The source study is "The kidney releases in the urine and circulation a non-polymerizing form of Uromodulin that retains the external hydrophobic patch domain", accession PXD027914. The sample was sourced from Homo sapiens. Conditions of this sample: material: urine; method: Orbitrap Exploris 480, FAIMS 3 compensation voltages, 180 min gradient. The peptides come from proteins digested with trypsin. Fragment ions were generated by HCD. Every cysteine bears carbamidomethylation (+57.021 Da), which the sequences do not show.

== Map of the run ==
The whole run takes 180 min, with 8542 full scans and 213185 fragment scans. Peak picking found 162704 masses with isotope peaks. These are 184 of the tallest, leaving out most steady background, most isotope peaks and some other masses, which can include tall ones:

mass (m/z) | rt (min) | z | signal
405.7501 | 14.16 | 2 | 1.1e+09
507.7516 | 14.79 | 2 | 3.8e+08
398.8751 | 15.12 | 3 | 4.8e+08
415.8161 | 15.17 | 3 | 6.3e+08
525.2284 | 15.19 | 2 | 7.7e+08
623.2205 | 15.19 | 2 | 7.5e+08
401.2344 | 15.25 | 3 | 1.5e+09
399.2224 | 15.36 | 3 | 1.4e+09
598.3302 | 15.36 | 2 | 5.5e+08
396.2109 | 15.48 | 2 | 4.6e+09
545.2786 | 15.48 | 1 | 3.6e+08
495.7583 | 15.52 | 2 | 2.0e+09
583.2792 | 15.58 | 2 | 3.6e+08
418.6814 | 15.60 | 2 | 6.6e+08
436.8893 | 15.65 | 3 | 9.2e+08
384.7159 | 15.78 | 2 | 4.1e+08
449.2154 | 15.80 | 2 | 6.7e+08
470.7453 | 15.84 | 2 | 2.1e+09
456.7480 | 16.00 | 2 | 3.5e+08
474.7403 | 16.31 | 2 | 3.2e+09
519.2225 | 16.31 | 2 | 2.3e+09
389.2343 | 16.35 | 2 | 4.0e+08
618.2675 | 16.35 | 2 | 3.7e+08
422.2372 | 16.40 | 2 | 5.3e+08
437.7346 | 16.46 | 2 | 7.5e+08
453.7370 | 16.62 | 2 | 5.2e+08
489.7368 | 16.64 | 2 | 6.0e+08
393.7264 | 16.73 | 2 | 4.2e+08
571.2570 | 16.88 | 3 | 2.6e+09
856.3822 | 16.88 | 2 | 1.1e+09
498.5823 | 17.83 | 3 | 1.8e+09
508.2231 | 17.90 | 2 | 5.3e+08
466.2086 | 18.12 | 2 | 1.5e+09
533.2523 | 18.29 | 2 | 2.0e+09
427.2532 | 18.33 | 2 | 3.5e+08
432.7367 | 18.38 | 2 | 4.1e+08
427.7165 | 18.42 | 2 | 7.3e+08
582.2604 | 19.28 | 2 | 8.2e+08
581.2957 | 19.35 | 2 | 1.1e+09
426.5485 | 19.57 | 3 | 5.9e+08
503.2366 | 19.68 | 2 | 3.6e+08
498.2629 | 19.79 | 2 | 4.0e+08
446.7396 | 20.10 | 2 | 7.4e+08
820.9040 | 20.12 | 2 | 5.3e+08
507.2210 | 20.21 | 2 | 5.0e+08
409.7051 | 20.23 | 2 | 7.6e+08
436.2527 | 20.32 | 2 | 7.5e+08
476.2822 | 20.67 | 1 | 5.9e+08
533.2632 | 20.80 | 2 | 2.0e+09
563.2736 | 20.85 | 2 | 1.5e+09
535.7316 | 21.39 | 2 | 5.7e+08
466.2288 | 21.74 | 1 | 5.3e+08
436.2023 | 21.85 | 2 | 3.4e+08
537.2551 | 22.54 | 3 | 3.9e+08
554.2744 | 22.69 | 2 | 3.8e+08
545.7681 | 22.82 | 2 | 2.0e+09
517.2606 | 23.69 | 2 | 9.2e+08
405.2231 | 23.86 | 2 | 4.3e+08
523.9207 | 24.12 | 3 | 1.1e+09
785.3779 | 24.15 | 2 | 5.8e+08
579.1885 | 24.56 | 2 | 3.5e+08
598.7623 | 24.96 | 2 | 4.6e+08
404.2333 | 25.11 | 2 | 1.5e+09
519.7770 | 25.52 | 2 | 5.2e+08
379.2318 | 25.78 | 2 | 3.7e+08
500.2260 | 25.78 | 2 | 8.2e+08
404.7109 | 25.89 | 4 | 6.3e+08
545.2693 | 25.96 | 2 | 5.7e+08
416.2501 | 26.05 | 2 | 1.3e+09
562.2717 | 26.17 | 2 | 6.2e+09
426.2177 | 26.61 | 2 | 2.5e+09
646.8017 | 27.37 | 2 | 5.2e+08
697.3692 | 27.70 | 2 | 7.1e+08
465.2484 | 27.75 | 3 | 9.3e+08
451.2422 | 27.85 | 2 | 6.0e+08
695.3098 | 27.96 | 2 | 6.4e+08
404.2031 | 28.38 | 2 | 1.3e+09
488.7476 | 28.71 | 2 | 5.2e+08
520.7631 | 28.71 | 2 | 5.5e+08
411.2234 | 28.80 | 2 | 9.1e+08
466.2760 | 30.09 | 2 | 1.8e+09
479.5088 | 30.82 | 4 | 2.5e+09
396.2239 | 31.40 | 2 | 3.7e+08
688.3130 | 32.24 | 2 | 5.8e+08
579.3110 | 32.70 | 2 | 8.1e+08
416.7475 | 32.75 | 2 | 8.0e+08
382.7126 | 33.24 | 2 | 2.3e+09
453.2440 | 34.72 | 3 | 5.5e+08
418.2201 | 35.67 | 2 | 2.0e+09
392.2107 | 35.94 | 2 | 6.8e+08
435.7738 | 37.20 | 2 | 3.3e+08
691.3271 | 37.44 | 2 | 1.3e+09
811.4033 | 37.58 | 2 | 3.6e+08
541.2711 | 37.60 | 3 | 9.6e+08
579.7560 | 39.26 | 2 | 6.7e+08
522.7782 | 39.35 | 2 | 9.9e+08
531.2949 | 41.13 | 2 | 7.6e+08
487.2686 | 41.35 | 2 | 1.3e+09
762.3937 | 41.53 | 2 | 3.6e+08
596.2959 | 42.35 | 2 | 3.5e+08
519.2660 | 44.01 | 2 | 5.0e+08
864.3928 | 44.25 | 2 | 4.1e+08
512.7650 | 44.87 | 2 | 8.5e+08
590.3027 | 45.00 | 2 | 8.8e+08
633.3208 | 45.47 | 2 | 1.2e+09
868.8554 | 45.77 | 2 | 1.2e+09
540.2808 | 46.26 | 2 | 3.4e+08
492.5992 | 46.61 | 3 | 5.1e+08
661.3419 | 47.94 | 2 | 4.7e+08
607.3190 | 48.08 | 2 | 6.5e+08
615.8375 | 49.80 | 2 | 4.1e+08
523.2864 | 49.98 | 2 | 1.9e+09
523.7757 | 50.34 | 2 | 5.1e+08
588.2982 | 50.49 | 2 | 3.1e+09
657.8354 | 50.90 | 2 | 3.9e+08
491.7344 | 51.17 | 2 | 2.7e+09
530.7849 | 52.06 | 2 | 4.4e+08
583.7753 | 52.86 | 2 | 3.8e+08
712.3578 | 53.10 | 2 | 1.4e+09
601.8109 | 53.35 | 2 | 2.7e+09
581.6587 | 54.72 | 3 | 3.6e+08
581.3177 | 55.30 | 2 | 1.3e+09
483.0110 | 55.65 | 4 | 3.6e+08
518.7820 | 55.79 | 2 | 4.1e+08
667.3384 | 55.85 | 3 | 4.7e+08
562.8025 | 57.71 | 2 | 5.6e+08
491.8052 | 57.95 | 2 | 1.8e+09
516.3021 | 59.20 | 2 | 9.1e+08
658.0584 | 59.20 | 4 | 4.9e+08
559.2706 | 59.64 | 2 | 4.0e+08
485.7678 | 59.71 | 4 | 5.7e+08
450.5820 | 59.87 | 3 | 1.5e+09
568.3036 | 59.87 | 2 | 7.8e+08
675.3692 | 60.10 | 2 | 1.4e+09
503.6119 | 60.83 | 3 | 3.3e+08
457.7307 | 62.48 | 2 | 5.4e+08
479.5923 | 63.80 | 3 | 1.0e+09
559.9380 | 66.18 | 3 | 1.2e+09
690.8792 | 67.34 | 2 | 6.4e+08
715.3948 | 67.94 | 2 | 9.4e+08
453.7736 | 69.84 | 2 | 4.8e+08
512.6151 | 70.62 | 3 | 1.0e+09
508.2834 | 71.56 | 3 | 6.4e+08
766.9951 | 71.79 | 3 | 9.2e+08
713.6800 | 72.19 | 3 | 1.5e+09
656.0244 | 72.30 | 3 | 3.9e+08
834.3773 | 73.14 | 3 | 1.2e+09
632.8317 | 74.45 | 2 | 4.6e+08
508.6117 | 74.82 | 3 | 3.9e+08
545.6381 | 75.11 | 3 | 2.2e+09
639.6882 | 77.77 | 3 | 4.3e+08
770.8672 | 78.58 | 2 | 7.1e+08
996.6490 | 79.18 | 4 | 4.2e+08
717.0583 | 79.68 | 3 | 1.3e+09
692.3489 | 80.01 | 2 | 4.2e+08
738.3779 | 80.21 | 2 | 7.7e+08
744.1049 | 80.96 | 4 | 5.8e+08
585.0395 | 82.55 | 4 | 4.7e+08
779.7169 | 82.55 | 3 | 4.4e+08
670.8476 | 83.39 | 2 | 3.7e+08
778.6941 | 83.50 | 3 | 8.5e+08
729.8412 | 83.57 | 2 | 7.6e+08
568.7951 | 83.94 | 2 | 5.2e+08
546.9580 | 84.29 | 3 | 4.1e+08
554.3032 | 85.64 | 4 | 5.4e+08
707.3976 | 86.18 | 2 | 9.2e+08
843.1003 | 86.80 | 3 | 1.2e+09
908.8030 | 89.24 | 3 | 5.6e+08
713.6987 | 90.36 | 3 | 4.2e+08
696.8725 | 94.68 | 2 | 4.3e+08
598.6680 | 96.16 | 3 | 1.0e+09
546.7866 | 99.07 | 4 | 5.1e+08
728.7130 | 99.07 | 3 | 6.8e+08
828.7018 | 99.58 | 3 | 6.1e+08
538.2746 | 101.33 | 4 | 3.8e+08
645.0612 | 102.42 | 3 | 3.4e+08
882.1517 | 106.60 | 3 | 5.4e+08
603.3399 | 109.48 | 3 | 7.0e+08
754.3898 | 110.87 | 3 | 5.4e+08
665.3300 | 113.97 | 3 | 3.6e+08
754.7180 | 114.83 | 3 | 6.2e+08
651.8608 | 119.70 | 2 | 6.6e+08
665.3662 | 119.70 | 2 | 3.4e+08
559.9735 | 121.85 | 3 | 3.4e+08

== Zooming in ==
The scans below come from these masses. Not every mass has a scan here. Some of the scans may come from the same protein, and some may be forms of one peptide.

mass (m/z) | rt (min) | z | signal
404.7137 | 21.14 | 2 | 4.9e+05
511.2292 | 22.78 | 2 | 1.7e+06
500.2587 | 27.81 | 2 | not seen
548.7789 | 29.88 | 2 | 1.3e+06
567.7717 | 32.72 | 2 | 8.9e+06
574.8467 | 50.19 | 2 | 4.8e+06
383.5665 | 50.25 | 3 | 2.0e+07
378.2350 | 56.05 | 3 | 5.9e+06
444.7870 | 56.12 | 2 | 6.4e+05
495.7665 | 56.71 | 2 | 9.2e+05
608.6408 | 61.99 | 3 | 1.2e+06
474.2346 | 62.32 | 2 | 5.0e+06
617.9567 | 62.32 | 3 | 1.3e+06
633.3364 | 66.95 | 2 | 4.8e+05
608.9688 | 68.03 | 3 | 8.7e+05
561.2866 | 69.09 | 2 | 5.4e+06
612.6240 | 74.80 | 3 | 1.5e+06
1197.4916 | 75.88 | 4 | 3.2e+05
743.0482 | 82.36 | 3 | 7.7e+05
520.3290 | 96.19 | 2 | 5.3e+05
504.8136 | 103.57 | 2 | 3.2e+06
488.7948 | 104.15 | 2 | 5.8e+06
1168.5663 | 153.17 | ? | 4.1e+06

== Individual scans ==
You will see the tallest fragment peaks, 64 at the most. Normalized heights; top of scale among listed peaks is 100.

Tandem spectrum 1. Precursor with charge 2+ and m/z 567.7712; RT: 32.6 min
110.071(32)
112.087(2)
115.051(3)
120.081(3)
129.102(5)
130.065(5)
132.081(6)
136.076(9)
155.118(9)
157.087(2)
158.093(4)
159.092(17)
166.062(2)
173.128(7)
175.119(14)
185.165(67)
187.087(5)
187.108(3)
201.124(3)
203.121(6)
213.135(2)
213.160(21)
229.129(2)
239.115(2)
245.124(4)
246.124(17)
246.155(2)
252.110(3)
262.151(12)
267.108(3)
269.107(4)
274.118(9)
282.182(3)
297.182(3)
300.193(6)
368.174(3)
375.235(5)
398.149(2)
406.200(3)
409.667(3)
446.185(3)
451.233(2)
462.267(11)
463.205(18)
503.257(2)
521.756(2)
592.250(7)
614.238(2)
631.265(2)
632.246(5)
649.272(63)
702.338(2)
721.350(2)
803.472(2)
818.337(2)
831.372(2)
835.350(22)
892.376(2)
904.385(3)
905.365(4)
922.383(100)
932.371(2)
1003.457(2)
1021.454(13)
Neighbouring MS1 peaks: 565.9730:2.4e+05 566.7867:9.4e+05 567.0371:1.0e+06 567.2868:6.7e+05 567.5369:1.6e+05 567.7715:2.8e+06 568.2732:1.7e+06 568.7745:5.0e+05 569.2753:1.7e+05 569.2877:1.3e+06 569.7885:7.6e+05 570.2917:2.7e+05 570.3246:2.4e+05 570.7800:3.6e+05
Possible identities:
1. IVSWGEGCAR: 99%
Labelled peaks: 175.12 = y1, 246.16 = y2, 463.21 = y4, 592.25 = y5, 649.27 = y6, 835.35 = y7, 922.38 = y8, 1021.45 = y9, 213.16 = b2, 300.19 = b3, 158.09 = y1-NH3, 229.13 = y2-NH3, 446.19 = y4-NH3, 631.27 = y6-H2O, 632.25 = y6-NH3, 409.67 = y7-NH3++, 282.18 = b3-H2O, 185.17 = a2, 187.11 = int. VS, 246.12 = int. SW-CO, 274.12 = int. SW, 112.09 = immonium R-NH3, 159.09 = immonium W

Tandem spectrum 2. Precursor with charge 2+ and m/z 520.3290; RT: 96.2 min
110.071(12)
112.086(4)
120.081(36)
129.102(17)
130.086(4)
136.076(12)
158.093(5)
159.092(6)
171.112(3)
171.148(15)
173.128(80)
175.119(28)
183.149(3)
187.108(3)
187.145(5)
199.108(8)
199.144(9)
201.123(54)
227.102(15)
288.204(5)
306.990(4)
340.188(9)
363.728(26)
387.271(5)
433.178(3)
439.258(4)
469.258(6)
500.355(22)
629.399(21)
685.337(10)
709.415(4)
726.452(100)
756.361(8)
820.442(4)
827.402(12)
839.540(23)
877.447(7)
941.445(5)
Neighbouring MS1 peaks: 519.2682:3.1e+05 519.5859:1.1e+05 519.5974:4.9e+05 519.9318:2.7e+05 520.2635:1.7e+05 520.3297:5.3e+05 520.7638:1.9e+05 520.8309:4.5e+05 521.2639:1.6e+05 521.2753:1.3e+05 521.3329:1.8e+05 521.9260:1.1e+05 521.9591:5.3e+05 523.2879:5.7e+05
Possible identities:
1. SILPELVLR: 99%
Labelled peaks: 175.12 = y1, 288.20 = y2, 387.27 = y3, 500.36 = y4, 629.40 = y5, 726.45 = y6, 363.73 = y6++, 839.54 = y7, 201.12 = b2, 158.09 = y1-NH3, 173.13 = a2, 199.11 = int. PE-CO, 227.10 = int. PE, 340.19 = int. LPE, 439.26 = int. PELV, 112.09 = immonium R-NH3

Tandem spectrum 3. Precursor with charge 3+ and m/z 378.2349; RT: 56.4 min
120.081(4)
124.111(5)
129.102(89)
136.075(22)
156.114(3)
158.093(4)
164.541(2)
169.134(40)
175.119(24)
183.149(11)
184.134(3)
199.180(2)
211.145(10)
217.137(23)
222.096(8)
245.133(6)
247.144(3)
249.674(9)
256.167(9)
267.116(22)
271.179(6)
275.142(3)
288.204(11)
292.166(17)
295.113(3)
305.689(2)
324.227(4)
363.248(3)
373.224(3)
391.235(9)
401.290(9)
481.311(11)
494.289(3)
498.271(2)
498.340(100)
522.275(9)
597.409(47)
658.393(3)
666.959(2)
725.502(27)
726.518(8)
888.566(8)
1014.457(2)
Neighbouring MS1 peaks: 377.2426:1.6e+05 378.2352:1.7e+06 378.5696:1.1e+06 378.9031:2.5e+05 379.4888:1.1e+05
Possible identities:
1. IMYKVPLIR: 99%
Labelled peaks: 175.12 = y1, 288.20 = y2, 401.29 = y3, 498.34 = y4, 249.67 = y4++, 597.41 = y5, 725.50 = y6, 888.57 = y7, 245.13 = b2, 158.09 = y1-NH3, 271.18 = y2-NH3, 481.31 = y4-NH3, 217.14 = a2, 183.15 = int. PL-CO, 211.15 = int. PL, 267.12 = int. MY-CO, 292.17 = int. YK, 295.11 = int. MY, 324.23 = int. PLI, 391.24 = int. YKV, 522.28 = int. MYKV, 136.08 = immonium Y

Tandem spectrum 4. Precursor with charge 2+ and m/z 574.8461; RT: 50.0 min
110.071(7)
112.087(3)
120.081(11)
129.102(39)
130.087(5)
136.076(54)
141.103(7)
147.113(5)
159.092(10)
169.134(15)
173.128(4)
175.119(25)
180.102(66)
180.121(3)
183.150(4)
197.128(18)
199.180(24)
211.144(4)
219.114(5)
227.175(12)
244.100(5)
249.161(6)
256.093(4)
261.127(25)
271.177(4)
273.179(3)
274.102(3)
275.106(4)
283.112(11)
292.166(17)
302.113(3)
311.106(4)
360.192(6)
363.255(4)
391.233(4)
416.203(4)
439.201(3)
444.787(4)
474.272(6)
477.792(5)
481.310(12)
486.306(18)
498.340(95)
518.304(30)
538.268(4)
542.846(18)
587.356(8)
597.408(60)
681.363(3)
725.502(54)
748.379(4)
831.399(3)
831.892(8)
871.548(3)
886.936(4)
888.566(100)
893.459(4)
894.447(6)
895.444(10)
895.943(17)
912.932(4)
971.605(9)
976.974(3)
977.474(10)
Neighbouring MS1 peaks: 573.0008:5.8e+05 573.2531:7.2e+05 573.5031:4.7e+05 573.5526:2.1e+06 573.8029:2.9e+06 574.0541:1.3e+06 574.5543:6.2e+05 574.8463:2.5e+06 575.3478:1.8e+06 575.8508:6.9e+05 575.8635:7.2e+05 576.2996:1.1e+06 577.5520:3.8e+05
Relative to scan 3, this peptide measures about 15.99 Da heavier. Shared peaks include that scan's y1, y4, y5, y6 and y7. Shifted by that mass: scan 3's b2 to 261.13.
Possible identities:
1. IM[Oxidation]YKVPLIR: 99%
Labelled peaks: 175.12 = y1, 498.34 = y4, 597.41 = y5, 725.50 = y6, 363.26 = y6++, 888.57 = y7, 444.79 = y7++, 518.30 = y8++, 261.13 = b2, 271.18 = y2-NH3, 481.31 = y4-NH3, 971.61 = y8-CH4SO, 486.31 = y8-CH4SO++, 197.13 = b2-CH4SO, 360.19 = b3-CH4SO, 587.36 = b5-CH4SO, 542.85 = parent-CH4SO++, 183.15 = int. PL-CO, 199.18 = int. LI-CO, 211.14 = int. PL, 227.18 = int. LI, 283.11 = int. M[Oxidation]Y-CO, 292.17 = int. YK, 311.11 = int. M[Oxidation]Y, 391.23 = int. YKV, 439.20 = int. M[Oxidation]YK, 538.27 = int. M[Oxidation]YKV, 112.09 = immonium R-NH3, 136.08 = immonium Y

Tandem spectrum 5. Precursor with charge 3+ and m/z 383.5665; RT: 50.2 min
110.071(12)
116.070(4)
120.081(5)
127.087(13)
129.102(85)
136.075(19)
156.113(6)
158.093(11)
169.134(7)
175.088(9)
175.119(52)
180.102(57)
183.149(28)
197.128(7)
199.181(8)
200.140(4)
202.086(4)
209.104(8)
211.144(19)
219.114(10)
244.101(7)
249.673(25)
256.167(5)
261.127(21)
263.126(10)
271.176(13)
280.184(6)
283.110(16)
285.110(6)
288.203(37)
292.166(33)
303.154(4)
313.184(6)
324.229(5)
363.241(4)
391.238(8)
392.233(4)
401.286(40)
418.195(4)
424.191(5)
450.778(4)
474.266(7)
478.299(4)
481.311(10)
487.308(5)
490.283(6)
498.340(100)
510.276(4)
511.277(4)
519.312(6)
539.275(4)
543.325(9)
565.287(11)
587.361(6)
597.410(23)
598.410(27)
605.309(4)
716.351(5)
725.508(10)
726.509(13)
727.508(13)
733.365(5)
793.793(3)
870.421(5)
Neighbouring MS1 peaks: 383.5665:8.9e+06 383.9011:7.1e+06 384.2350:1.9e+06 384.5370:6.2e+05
Same neutral mass as scan 4, in a different charge state and at about the same time. Shared peaks include that scan's b2, y1, y4, y5 and y6.
Possible identities:
1. IM[Oxidation]YKVPLIR: 99%
Labelled peaks: 175.12 = y1, 288.20 = y2, 401.29 = y3, 498.34 = y4, 249.67 = y4++, 597.41 = y5, 725.51 = y6, 261.13 = b2, 424.19 = b3, 158.09 = y1-NH3, 271.18 = y2-NH3, 481.31 = y4-NH3, 197.13 = b2-CH4SO, 183.15 = int. PL-CO, 211.14 = int. PL, 292.17 = int. YK, 324.23 = int. PLI, 136.08 = immonium Y

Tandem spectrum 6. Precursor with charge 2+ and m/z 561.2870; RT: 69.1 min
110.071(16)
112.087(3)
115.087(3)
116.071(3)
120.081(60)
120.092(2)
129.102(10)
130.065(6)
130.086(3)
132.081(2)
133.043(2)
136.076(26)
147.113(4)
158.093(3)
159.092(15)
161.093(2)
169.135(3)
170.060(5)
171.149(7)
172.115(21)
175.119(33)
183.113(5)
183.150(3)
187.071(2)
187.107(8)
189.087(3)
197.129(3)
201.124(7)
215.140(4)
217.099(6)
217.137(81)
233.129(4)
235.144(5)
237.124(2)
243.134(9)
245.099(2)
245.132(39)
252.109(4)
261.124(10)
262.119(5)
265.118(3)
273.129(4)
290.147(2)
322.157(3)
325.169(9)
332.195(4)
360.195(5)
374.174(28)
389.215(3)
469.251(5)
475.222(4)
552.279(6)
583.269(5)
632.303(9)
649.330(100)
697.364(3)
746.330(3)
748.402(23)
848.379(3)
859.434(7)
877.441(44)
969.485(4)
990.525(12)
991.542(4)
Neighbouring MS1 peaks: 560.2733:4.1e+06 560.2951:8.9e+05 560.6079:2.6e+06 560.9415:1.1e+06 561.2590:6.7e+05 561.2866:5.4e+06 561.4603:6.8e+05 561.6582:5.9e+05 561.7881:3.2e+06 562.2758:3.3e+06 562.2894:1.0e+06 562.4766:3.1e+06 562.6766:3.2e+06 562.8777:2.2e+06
Possible identities:
1. MLEVPYVDR: 99%
Labelled peaks: 175.12 = y1, 290.15 = y2, 389.22 = y3, 552.28 = y4, 649.33 = y5, 325.17 = y5++, 748.40 = y6, 877.44 = y7, 990.53 = y8, 245.13 = b2, 374.17 = b3, 158.09 = y1-NH3, 632.30 = y5-NH3, 859.43 = y7-H2O, 217.14 = a2, 169.14 = int. VP-CO, 197.13 = int. VP, 215.14 = int. LE-CO, 233.13 = int. PY-CO, 243.13 = int. LE, 261.12 = int. PY, 360.20 = int. VPY, 475.22 = int. PYVD, 112.09 = immonium R-NH3, 136.08 = immonium Y

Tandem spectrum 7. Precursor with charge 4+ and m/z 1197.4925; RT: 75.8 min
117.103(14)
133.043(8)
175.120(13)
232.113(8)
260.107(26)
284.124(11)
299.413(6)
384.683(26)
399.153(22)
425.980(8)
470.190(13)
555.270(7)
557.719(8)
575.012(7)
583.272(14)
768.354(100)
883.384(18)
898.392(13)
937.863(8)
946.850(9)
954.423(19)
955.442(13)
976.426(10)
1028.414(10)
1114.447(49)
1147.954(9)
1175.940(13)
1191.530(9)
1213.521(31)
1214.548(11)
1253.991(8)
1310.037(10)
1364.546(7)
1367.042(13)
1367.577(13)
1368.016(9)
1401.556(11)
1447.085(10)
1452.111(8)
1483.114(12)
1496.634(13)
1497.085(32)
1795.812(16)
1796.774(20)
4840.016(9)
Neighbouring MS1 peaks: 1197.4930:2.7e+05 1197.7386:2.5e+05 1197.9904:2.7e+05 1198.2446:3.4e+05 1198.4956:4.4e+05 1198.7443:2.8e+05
Possible identities: unknown

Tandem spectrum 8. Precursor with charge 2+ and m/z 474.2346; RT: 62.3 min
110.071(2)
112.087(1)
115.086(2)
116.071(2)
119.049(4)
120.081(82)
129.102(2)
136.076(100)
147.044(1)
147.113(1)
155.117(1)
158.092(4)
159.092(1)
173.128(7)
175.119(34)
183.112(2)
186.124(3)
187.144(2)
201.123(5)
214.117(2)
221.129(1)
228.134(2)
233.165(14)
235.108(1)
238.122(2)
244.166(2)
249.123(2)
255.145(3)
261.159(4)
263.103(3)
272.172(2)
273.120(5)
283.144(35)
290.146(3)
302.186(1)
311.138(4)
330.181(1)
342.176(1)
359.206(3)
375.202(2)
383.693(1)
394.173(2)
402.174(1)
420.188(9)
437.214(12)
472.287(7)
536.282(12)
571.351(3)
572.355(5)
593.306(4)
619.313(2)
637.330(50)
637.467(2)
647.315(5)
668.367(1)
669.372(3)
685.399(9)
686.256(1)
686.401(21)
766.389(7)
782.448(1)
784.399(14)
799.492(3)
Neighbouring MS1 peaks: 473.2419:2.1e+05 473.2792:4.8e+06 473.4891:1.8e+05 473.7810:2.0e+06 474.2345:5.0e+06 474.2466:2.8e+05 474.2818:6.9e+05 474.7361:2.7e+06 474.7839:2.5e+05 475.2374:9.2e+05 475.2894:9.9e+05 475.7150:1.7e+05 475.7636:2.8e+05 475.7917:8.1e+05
Possible identities:
1. YFTVFDR: 99%
Labelled peaks: 175.12 = y1, 290.15 = y2, 437.21 = y3, 536.28 = y4, 637.33 = y5, 784.40 = y6, 311.14 = b2, 158.09 = y1-NH3, 273.12 = y2-NH3, 420.19 = y3-NH3, 766.39 = y6-H2O, 383.69 = y6-H2O++, 394.17 = b3-H2O, 283.14 = a2, 173.13 = int. TV-CO, 183.11 = int. TV-H2O, 201.12 = int. TV, 221.13 = int. FT-CO, 235.11 = int. FD-CO, 249.12 = int. FT, 263.10 = int. FD, 112.09 = immonium R-NH3, 120.08 = immonium F, 136.08 = immonium Y

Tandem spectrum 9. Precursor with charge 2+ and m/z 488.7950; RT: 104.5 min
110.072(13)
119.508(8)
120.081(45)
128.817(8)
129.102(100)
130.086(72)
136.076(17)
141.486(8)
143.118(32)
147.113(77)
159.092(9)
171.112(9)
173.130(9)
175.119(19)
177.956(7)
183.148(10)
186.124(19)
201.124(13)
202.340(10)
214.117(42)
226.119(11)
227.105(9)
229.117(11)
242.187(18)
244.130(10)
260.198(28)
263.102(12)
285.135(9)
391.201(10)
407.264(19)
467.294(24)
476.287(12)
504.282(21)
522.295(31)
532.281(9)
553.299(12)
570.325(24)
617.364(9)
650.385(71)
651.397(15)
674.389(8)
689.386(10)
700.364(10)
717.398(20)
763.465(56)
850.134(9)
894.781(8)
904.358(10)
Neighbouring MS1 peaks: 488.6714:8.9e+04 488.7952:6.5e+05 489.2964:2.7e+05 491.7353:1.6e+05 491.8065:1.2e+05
Possible identities:
1. [Carbamyl]-GLLKDFLK: 90%
Labelled peaks: 147.11 = y1, 260.20 = y2, 407.26 = y3, 522.30 = y4, 650.39 = y5, 763.47 = y6, 214.12 = b2, 570.33 = b5, 717.40 = b6, 129.10 = y1-H2O, 130.09 = y1-NH3, 242.19 = y2-H2O, 504.28 = y4-H2O, 553.30 = b5-NH3, 700.36 = b6-NH3, 186.12 = a2, 244.13 = int. KD, 263.10 = int. DF, 120.08 = immonium F

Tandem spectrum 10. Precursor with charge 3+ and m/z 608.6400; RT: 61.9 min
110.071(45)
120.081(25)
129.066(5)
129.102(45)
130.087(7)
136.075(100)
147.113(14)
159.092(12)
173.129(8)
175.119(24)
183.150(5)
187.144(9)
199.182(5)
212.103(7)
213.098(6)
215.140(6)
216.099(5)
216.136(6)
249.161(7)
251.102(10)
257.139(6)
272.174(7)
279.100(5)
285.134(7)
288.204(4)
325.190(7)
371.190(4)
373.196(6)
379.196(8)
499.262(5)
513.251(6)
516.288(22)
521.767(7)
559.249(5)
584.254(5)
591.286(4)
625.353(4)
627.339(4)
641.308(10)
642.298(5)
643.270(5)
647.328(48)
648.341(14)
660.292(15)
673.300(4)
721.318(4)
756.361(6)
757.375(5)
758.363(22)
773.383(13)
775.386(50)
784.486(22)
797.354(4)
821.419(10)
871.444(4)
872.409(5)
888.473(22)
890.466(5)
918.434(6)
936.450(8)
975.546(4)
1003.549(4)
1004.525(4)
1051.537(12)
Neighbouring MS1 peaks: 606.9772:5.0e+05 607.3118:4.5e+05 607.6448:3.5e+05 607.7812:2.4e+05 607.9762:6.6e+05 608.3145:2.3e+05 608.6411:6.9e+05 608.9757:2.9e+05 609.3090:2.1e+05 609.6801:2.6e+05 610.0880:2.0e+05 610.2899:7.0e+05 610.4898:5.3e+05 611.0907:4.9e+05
Possible identities:
1. DNSKNTLYLQMNNLR: 99%
Labelled peaks: 175.12 = y1, 288.20 = y2, 516.29 = y4, 647.33 = y5, 775.39 = y6, 888.47 = y7, 1051.54 = y8, 559.25 = b5, 660.29 = b6, 773.38 = b7, 936.45 = b8, 499.26 = y4-NH3, 758.36 = y6-NH3, 871.44 = y7-NH3, 643.27 = b6-NH3, 756.36 = b7-NH3, 918.43 = b8-H2O, 187.14 = int. TL-CO, 215.14 = int. TL, 216.10 = int. NT, 216.14 = int. SK, 136.08 = immonium Y

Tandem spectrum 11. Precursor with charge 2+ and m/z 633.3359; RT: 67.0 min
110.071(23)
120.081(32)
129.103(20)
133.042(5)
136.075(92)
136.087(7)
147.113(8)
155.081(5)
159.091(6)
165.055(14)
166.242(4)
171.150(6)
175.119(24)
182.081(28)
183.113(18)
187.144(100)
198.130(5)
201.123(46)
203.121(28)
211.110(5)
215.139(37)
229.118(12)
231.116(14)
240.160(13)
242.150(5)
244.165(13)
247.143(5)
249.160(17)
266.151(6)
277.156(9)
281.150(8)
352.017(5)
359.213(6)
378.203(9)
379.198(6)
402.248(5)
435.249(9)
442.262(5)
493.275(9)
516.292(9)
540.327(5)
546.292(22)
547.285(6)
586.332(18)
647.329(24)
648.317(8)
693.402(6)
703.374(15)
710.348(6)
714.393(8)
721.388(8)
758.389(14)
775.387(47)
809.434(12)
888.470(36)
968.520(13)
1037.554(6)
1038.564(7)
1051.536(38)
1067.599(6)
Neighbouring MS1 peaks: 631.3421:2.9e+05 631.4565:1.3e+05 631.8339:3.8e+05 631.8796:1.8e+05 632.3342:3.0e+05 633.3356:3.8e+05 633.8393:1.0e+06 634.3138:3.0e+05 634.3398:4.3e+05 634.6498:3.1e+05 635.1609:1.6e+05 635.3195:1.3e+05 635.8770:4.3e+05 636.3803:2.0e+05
Against scan 10, the neutral mass is about 558.24 Da lighter. The peaks in common include that scan's y1, y4, y5, y6, y7 and y8. Shifted by that mass: that scan's b7 to 215.14 (b2 here), b8 to 378.20 (b3 here).
Possible identities:
1. TLYLQMNNLR: 99%
Labelled peaks: 175.12 = y1, 402.25 = y3, 516.29 = y4, 647.33 = y5, 775.39 = y6, 888.47 = y7, 1051.54 = y8, 215.14 = b2, 378.20 = b3, 187.14 = a2, 242.15 = int. LQ, 249.16 = int. LY-CO, 277.16 = int. LY, 136.08 = immonium Y

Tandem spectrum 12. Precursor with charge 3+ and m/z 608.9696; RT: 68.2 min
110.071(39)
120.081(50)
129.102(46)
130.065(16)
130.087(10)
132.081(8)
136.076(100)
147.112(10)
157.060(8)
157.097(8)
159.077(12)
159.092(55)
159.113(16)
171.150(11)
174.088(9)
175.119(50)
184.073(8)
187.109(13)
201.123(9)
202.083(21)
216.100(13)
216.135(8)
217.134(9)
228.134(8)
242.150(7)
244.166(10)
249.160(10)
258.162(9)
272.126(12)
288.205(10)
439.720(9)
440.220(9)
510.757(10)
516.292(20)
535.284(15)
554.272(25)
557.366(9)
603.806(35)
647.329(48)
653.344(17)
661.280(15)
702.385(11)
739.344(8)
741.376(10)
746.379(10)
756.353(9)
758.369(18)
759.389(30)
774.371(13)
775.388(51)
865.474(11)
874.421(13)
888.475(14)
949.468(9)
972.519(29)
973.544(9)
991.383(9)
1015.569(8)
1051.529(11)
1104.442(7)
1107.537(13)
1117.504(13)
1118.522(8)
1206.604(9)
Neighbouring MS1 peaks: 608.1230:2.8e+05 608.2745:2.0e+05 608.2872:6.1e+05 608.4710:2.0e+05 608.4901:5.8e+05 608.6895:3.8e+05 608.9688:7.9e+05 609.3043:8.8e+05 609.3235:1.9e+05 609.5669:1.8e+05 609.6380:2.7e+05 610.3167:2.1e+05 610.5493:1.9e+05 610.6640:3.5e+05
Against scan 10, this peptide measures about 0.99 Da heavier. Shared peaks include that scan's y1, y2, y4, y5, y6, y7 and y8. Shifted by that mass: that scan's b6 to 661.28, b7 to 774.37.
Possible identities:
1. DN[Deamidated]SKNTLYLQMNNLR: 65%
2. DNSKN[Deamidated]TLYLQMNNLR: 30%
These differ only in where the modification sits.
Labelled peaks for the first candidate: 175.12 = y1, 288.21 = y2, 516.29 = y4, 647.33 = y5, 775.39 = y6, 888.48 = y7, 1051.53 = y8, 661.28 = b6, 774.37 = b7, 758.37 = y6-NH3, 756.35 = b7-H2O, 136.08 = immonium Y

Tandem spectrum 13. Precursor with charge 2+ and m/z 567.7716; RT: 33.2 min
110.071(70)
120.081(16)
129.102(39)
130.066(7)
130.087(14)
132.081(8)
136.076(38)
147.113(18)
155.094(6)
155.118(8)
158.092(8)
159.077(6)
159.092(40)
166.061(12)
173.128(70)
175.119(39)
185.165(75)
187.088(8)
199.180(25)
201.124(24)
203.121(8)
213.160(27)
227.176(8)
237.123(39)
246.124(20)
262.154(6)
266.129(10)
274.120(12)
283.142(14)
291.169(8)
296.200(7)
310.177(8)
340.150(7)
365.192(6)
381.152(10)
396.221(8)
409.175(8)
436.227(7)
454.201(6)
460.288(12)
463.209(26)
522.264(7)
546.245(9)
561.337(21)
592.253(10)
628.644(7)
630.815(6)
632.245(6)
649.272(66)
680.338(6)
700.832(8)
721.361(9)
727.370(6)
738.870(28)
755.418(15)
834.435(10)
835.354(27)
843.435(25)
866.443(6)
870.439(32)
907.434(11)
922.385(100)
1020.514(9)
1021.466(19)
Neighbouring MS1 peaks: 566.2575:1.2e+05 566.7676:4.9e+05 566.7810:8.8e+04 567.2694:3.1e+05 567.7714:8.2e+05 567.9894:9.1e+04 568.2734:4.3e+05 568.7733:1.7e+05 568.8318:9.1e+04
Same precursor as scan 1. Shared peaks include that scan's b2, y1, y4, y5, y6, y7 and y8.
Possible identities:
1. IVSWGEGCAR: 99%
Labelled peaks: 175.12 = y1, 463.21 = y4, 592.25 = y5, 649.27 = y6, 835.35 = y7, 922.39 = y8, 213.16 = b2, 158.09 = y1-NH3, 632.25 = y6-NH3, 409.18 = y7-H2O++, 185.17 = a2, 159.09 = immonium W

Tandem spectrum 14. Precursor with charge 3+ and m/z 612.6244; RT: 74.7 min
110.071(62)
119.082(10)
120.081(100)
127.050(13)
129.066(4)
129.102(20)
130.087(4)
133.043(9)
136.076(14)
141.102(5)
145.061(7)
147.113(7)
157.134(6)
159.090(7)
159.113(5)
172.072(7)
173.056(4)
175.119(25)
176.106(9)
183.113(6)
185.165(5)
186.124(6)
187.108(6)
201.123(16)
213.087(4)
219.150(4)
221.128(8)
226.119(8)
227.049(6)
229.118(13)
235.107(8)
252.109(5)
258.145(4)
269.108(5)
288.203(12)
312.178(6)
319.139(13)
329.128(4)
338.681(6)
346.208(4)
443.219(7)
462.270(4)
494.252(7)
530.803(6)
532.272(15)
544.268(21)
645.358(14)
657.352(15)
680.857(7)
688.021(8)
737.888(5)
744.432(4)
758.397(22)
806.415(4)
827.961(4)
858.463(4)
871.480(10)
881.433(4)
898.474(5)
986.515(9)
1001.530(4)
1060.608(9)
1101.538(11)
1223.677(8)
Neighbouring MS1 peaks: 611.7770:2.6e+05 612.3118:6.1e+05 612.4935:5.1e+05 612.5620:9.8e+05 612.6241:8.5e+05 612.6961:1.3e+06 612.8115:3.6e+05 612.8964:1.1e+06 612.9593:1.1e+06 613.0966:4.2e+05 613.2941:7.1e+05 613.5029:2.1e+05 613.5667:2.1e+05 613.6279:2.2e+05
Possible identities:
1. IDFSGSQDN[Deamidated]LTITMHR: 98%
Labelled peaks: 175.12 = y1, 312.18 = y2, 443.22 = y3, 544.27 = y4, 657.35 = y5, 758.40 = y6, 871.48 = y7, 986.52 = y8, 1101.54 = y9, 229.12 = b2, 201.12 = a2, 127.05 = int. SG-H2O, 145.06 = int. SG, 235.11 = int. FS, 269.11 = int. MH, 110.07 = immonium H, 120.08 = immonium F

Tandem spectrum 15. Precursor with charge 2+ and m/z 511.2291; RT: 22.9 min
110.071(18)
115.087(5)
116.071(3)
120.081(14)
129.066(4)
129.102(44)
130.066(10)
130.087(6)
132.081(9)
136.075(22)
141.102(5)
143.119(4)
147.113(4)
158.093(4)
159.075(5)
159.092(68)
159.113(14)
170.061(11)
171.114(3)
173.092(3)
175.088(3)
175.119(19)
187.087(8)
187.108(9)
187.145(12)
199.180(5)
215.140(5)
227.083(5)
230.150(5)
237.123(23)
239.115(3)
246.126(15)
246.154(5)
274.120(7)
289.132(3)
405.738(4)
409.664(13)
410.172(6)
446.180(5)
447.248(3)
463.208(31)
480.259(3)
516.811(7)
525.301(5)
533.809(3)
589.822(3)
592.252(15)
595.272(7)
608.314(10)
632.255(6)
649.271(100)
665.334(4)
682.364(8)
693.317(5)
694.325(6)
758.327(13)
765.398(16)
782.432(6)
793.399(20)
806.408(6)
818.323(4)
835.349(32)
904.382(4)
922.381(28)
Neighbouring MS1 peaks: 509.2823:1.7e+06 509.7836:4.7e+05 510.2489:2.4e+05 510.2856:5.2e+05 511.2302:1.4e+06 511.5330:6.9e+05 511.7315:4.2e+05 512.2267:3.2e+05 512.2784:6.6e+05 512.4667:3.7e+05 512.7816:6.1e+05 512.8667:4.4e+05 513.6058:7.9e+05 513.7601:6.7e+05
Relative to scan 1, this peptide measures about 113.08 Da lighter. Recurring here: scan 1's y1, y2, y4, y5, y6, y7 and y8. Moved by the same mass: that scan's b3 to 187.11 (b2 here).
Possible identities:
1. VSWGEGCAR: 99%
Labelled peaks: 175.12 = y1, 246.15 = y2, 463.21 = y4, 592.25 = y5, 649.27 = y6, 835.35 = y7, 922.38 = y8, 187.11 = b2, 158.09 = y1-NH3, 446.18 = y4-NH3, 818.32 = y7-NH3, 409.66 = y7-NH3++, 904.38 = y8-H2O, 159.11 = a2, 246.13 = int. SW-CO, 274.12 = int. SW, 159.09 = immonium W

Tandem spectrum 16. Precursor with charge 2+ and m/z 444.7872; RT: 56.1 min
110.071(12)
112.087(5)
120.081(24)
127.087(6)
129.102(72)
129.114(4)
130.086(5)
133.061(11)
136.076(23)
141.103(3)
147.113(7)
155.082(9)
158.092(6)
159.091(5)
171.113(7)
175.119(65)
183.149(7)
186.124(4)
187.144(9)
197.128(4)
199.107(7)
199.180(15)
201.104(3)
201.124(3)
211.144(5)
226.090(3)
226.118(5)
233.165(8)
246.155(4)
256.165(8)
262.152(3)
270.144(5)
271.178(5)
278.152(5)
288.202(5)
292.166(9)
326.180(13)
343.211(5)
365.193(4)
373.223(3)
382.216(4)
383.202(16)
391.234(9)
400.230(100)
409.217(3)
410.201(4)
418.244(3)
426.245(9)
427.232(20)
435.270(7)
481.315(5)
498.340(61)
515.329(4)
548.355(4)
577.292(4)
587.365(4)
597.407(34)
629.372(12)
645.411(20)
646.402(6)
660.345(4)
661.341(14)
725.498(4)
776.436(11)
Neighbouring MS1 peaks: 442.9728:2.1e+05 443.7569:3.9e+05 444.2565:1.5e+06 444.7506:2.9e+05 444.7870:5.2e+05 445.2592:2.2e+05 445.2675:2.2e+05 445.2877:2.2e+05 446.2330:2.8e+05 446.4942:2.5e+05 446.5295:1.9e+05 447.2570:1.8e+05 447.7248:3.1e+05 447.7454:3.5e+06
Against scan 3, this peptide measures about 244.12 Da lighter. Shared peaks include scan 3's y1, y2, y4, y5 and y6.
Possible identities:
1. YKVPLIR: 98%
Labelled peaks: 175.12 = y1, 288.20 = y2, 498.34 = y4, 597.41 = y5, 725.50 = y6, 292.17 = b2, 391.23 = b3, 158.09 = y1-NH3, 271.18 = y2-NH3, 481.32 = y4-NH3, 373.22 = b3-H2O, 112.09 = immonium R-NH3, 129.11 = immonium R, 136.08 = immonium Y

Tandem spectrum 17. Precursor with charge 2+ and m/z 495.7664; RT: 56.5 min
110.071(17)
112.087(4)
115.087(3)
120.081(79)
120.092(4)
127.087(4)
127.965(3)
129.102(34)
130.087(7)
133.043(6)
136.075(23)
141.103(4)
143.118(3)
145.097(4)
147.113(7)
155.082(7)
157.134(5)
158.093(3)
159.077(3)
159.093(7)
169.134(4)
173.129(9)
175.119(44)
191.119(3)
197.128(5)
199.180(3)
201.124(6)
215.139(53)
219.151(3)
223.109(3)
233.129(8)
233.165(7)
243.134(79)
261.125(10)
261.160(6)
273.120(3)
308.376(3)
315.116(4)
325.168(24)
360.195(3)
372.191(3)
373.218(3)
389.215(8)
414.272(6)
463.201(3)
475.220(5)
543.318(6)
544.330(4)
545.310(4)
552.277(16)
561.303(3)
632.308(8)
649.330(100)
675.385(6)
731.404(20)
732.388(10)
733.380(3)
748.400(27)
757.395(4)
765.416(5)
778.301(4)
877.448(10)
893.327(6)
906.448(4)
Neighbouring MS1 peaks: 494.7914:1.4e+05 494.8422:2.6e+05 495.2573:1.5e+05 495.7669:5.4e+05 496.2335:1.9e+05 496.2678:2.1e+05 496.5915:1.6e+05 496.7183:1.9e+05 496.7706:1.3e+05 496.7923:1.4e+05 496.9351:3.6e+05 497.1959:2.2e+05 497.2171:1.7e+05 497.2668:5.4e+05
Compared with scan 6, this peptide measures about 131.04 Da lighter. The peaks in common include that scan's y1, y3, y4, y5, y5++, y6 and y7. Shifted by that mass: scan 6's b3 to 243.13 (b2 here).
Possible identities:
1. LEVPYVDR: 99%
Labelled peaks: 175.12 = y1, 389.22 = y3, 552.28 = y4, 649.33 = y5, 325.17 = y5++, 748.40 = y6, 877.45 = y7, 243.13 = b2, 158.09 = y1-NH3, 273.12 = y2-NH3, 372.19 = y3-NH3, 632.31 = y5-NH3, 215.14 = a2, 169.13 = int. VP-CO, 197.13 = int. VP, 233.13 = int. PY-CO, 261.13 = int. PY, 360.20 = int. VPY, 475.22 = int. PYVD, 112.09 = immonium R-NH3, 136.08 = immonium Y

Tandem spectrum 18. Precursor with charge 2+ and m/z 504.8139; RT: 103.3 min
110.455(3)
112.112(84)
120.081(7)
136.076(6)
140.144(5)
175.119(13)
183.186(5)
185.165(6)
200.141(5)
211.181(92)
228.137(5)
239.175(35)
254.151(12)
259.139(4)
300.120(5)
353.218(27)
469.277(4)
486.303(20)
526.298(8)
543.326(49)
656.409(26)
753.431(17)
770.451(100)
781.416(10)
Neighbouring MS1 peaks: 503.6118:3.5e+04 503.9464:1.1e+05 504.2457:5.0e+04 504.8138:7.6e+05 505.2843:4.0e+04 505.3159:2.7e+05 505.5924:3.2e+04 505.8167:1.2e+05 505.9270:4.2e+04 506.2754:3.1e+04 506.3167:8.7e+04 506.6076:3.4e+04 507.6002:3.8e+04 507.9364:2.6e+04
Possible identities:
1. VPGVAPTLVR: 90%
Labelled peaks: 175.12 = y1, 656.41 = y6, 254.15 = b3, 353.22 = b4

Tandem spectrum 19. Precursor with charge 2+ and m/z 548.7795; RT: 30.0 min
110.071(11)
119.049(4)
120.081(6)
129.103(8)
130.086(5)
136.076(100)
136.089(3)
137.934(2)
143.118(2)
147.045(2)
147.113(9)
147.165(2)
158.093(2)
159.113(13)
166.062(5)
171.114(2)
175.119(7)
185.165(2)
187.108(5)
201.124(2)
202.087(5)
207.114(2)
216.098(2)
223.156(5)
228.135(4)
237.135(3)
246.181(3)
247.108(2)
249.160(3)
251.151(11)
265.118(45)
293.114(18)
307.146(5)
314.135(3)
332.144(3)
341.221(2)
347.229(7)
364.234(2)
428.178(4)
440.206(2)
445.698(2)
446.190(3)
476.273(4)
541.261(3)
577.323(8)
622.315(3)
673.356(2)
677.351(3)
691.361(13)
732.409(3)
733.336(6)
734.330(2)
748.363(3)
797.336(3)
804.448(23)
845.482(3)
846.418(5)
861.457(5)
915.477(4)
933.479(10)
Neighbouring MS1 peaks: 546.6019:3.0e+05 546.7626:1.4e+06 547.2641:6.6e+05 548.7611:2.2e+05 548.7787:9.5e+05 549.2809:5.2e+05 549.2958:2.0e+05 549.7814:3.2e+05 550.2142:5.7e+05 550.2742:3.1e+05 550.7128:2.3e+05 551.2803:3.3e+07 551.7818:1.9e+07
Possible identities:
1. YELNTETVK: 99%
Labelled peaks: 147.11 = y1, 246.18 = y2, 347.23 = y3, 476.27 = y4, 577.32 = y5, 691.36 = y6, 804.45 = y7, 293.11 = b2, 129.10 = y1-H2O, 130.09 = y1-NH3, 673.36 = y6-H2O, 915.48 = y8-H2O, 265.12 = a2, 201.12 = int. TV, 216.10 = int. NT, 228.14 = int. LN, 314.14 = int. TET-H2O, 332.14 = int. TET, 446.19 = int. NTET, 136.08 = immonium Y

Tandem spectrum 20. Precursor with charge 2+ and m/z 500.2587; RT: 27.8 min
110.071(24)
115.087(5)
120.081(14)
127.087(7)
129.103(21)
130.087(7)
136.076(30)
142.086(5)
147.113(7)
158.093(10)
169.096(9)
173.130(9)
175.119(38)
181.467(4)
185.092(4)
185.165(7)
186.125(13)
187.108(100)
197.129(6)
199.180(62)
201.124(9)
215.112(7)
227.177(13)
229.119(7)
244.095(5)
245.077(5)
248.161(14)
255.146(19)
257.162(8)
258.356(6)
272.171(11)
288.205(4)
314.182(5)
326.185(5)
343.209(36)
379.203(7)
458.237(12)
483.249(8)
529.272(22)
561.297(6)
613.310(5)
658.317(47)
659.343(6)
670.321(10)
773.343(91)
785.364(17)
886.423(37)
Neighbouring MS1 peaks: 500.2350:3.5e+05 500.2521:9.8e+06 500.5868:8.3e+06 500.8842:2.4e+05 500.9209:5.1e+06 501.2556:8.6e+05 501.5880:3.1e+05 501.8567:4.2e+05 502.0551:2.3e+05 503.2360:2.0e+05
Possible identities:
1. ILDEADAPR: 99%
Labelled peaks: 175.12 = y1, 272.17 = y2, 343.21 = y3, 458.24 = y4, 529.27 = y5, 658.32 = y6, 773.34 = y7, 886.42 = y8, 227.18 = b2, 158.09 = y1-NH3, 255.15 = y2-NH3, 326.19 = y3-NH3, 199.18 = a2, 169.10 = int. AP, 201.12 = int. LD-CO, 229.12 = int. LD, 245.08 = int. DE

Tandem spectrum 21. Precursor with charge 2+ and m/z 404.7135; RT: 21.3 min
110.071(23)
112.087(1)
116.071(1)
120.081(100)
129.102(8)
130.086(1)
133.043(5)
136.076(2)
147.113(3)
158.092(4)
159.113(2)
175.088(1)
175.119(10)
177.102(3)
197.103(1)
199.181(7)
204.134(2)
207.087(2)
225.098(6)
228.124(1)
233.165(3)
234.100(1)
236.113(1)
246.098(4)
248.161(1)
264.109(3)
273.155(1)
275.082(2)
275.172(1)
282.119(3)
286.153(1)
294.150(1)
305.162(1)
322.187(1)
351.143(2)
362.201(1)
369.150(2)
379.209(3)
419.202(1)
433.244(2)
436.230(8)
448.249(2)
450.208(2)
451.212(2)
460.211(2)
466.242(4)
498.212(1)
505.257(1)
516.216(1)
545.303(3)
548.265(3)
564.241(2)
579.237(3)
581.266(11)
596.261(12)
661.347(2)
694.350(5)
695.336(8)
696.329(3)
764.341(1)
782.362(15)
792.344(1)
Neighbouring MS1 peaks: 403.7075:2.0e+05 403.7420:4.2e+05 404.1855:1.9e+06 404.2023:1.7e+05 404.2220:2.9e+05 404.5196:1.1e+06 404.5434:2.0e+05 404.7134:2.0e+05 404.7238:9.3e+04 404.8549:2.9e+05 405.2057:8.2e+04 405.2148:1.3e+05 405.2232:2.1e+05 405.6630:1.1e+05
Possible identities:
1. FLDASGAK: 65%
2. IFDANTK: 15%
3. FIDATNK: 5%
More than one sequence is compatible with the scan.
Labelled peaks for the first candidate: 147.11 = y1, 275.17 = y3, 362.20 = y4, 433.24 = y5, 548.27 = y6, 661.35 = y7, 129.10 = y1-H2O, 130.09 = y1-NH3, 233.17 = a2, 120.08 = immonium F

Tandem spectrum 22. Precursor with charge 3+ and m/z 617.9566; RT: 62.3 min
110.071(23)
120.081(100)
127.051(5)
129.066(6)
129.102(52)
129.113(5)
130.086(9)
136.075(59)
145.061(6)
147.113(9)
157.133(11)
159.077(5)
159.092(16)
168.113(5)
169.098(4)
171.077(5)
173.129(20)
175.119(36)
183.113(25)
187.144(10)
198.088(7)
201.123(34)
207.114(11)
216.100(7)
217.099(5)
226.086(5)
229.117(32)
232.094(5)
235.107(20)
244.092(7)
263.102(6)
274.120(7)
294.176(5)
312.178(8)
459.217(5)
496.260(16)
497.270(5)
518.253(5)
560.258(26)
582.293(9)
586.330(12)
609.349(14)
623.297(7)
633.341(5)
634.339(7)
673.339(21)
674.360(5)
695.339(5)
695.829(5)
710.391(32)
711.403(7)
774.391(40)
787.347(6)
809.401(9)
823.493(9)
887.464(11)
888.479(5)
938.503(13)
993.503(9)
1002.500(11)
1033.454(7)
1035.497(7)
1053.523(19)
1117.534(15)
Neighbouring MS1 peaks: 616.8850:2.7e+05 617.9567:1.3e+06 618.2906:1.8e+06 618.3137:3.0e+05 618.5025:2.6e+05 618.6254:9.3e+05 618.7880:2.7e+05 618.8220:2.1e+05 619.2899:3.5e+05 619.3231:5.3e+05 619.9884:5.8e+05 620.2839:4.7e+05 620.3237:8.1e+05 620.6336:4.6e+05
Compared with scan 14, the neutral mass is about 16.00 Da heavier. Shared peaks include that scan's b2, y1 and y2. Moved by the same mass: that scan's y3 to 459.22, y4 to 560.26, y5 to 673.34, y6 to 774.39, y7 to 887.46.
Possible identities:
1. IDFSGSQDN[Deamidated]LTITM[Oxidation]HR: 98%
Labelled peaks: 175.12 = y1, 312.18 = y2, 459.22 = y3, 560.26 = y4, 673.34 = y5, 774.39 = y6, 887.46 = y7, 1002.50 = y8, 1117.53 = y9, 623.30 = y10++, 229.12 = b2, 496.26 = y4-CH4SO, 609.35 = y5-CH4SO, 710.39 = y6-CH4SO, 938.50 = y8-CH4SO, 1053.52 = y9-CH4SO, 201.12 = a2, 127.05 = int. SG-H2O, 145.06 = int. SG, 207.11 = int. FS-CO, 217.10 = int. FS-H2O, 232.09 = int. SGS, 235.11 = int. FS, 244.09 = int. QD, 263.10 = int. DF, 110.07 = immonium H, 120.08 = immonium F, 129.11 = immonium R

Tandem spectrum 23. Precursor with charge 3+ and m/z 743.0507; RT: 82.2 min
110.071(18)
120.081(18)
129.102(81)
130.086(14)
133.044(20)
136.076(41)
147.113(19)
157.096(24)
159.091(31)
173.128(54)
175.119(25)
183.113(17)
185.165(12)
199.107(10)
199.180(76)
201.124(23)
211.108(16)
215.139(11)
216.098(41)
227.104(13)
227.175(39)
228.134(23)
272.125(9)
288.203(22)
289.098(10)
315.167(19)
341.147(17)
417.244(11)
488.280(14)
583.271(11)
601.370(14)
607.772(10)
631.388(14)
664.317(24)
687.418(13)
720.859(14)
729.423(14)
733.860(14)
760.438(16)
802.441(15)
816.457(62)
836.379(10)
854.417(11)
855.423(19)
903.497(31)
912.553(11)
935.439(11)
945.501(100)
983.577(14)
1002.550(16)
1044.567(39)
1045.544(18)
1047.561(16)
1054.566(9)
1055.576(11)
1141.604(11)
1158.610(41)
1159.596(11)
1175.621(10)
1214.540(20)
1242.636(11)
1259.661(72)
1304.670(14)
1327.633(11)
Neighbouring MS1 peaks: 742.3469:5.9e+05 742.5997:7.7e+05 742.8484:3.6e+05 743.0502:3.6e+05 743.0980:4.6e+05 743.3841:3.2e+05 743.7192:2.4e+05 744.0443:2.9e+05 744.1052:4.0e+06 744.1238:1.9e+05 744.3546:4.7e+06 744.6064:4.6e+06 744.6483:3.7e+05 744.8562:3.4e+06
Possible identities:
1. LNPENLELEQTWETNIRK: 90%
Labelled peaks: 147.11 = y1, 631.39 = y5, 760.44 = y6, 1047.56 = y8, 1175.62 = y9, 1304.67 = y10, 228.13 = b2, 129.10 = y1-H2O, 130.09 = y1-NH3, 1158.61 = y9-NH3, 211.11 = b2-NH3, 159.09 = immonium W
Further peaks fit a co-eluting peptide: LITNVESQLAEIR, charge 2, m/z 743.42; its peaks: 175.12 = y1, 227.18 = b2, 288.20 = y2, 417.24 = y3, 601.37 = y5, 729.42 = y6, 816.46 = y7, 945.50 = y8, 1044.57 = y9, 1259.66 = y11

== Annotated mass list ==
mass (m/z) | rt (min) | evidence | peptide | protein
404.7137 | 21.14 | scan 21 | FLDASGAK (uncertain) | -
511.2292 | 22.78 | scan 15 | VSWGEGCAR | F10
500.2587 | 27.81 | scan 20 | ILDEADAPR | PCDHA12
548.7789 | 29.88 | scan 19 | YELNTETVK | MYOC
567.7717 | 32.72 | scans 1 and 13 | IVSWGEGCAR | F10
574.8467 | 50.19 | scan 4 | IM[Oxidation]YKVPLIR | PGA3 (or a close relative)
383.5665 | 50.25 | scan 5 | IM[Oxidation]YKVPLIR | PGA3 (or a close relative)
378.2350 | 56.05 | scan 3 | IMYKVPLIR | PGA3 (or a close relative)
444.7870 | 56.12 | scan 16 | YKVPLIR | PGA3 (or a close relative)
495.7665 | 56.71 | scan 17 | LEVPYVDR | F10
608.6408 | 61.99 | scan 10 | DNSKNTLYLQMNNLR | IGHV3-38
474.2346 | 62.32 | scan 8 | YFTVFDR | PGA3 (or a close relative)
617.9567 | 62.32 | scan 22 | IDFSGSQDN[Deamidated]LTITM[Oxidation]HR | CD7
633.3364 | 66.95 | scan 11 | TLYLQMNNLR | IGHV3-38
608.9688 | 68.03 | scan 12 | DN[Deamidated]SKNTLYLQMNNLR (site uncertain) | IGHV3-38
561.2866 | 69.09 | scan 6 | MLEVPYVDR | F10
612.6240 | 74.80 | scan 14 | IDFSGSQDN[Deamidated]LTITMHR | CD7
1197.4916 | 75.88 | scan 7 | unknown | -
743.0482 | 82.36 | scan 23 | LNPENLELEQTWETNIRK | MYOC
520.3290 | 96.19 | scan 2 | SILPELVLR | PCDHA12
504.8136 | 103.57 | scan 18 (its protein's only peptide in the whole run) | VPGVAPTLVR | WT1 (rests on one peptide)
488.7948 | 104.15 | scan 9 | [Carbamyl]-GLLKDFLK | PGA3 (or a close relative)
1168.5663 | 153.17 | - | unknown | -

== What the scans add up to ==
- Scans 1, 6, 13, 15 and 17: 4 peptides of Coagulation factor X (F10, P00742). These scans cover residues 379-387 and 436-445 of its 488 residues.
- Scans 2 and 20: 2 peptides of Protocadherin alpha-12 (PCDHA12, Q9UN75). These scans cover residues 189-197 and 636-644 of its 941 residues.
- Scans 3, 4, 5, 8, 9 and 16: 4 peptides of Pepsin A-3 (PGA3, P0DJD8). These scans cover residues 16-24, 36-43 and 371-377 of its 388 residues. Each could also come from a close relative.
- Scans 10, 11 and 12: 2 peptides of Probable non-functional immunoglobulin heavy variable 3-38 (IGHV3-38, A0A0C4DH36). These scans cover residues 90-104 of its 116 residues.
- Scans 19 and 23: 2 peptides of Myocilin (MYOC, Q99972). These scans cover residues 347-355 and 406-423 of its 504 residues.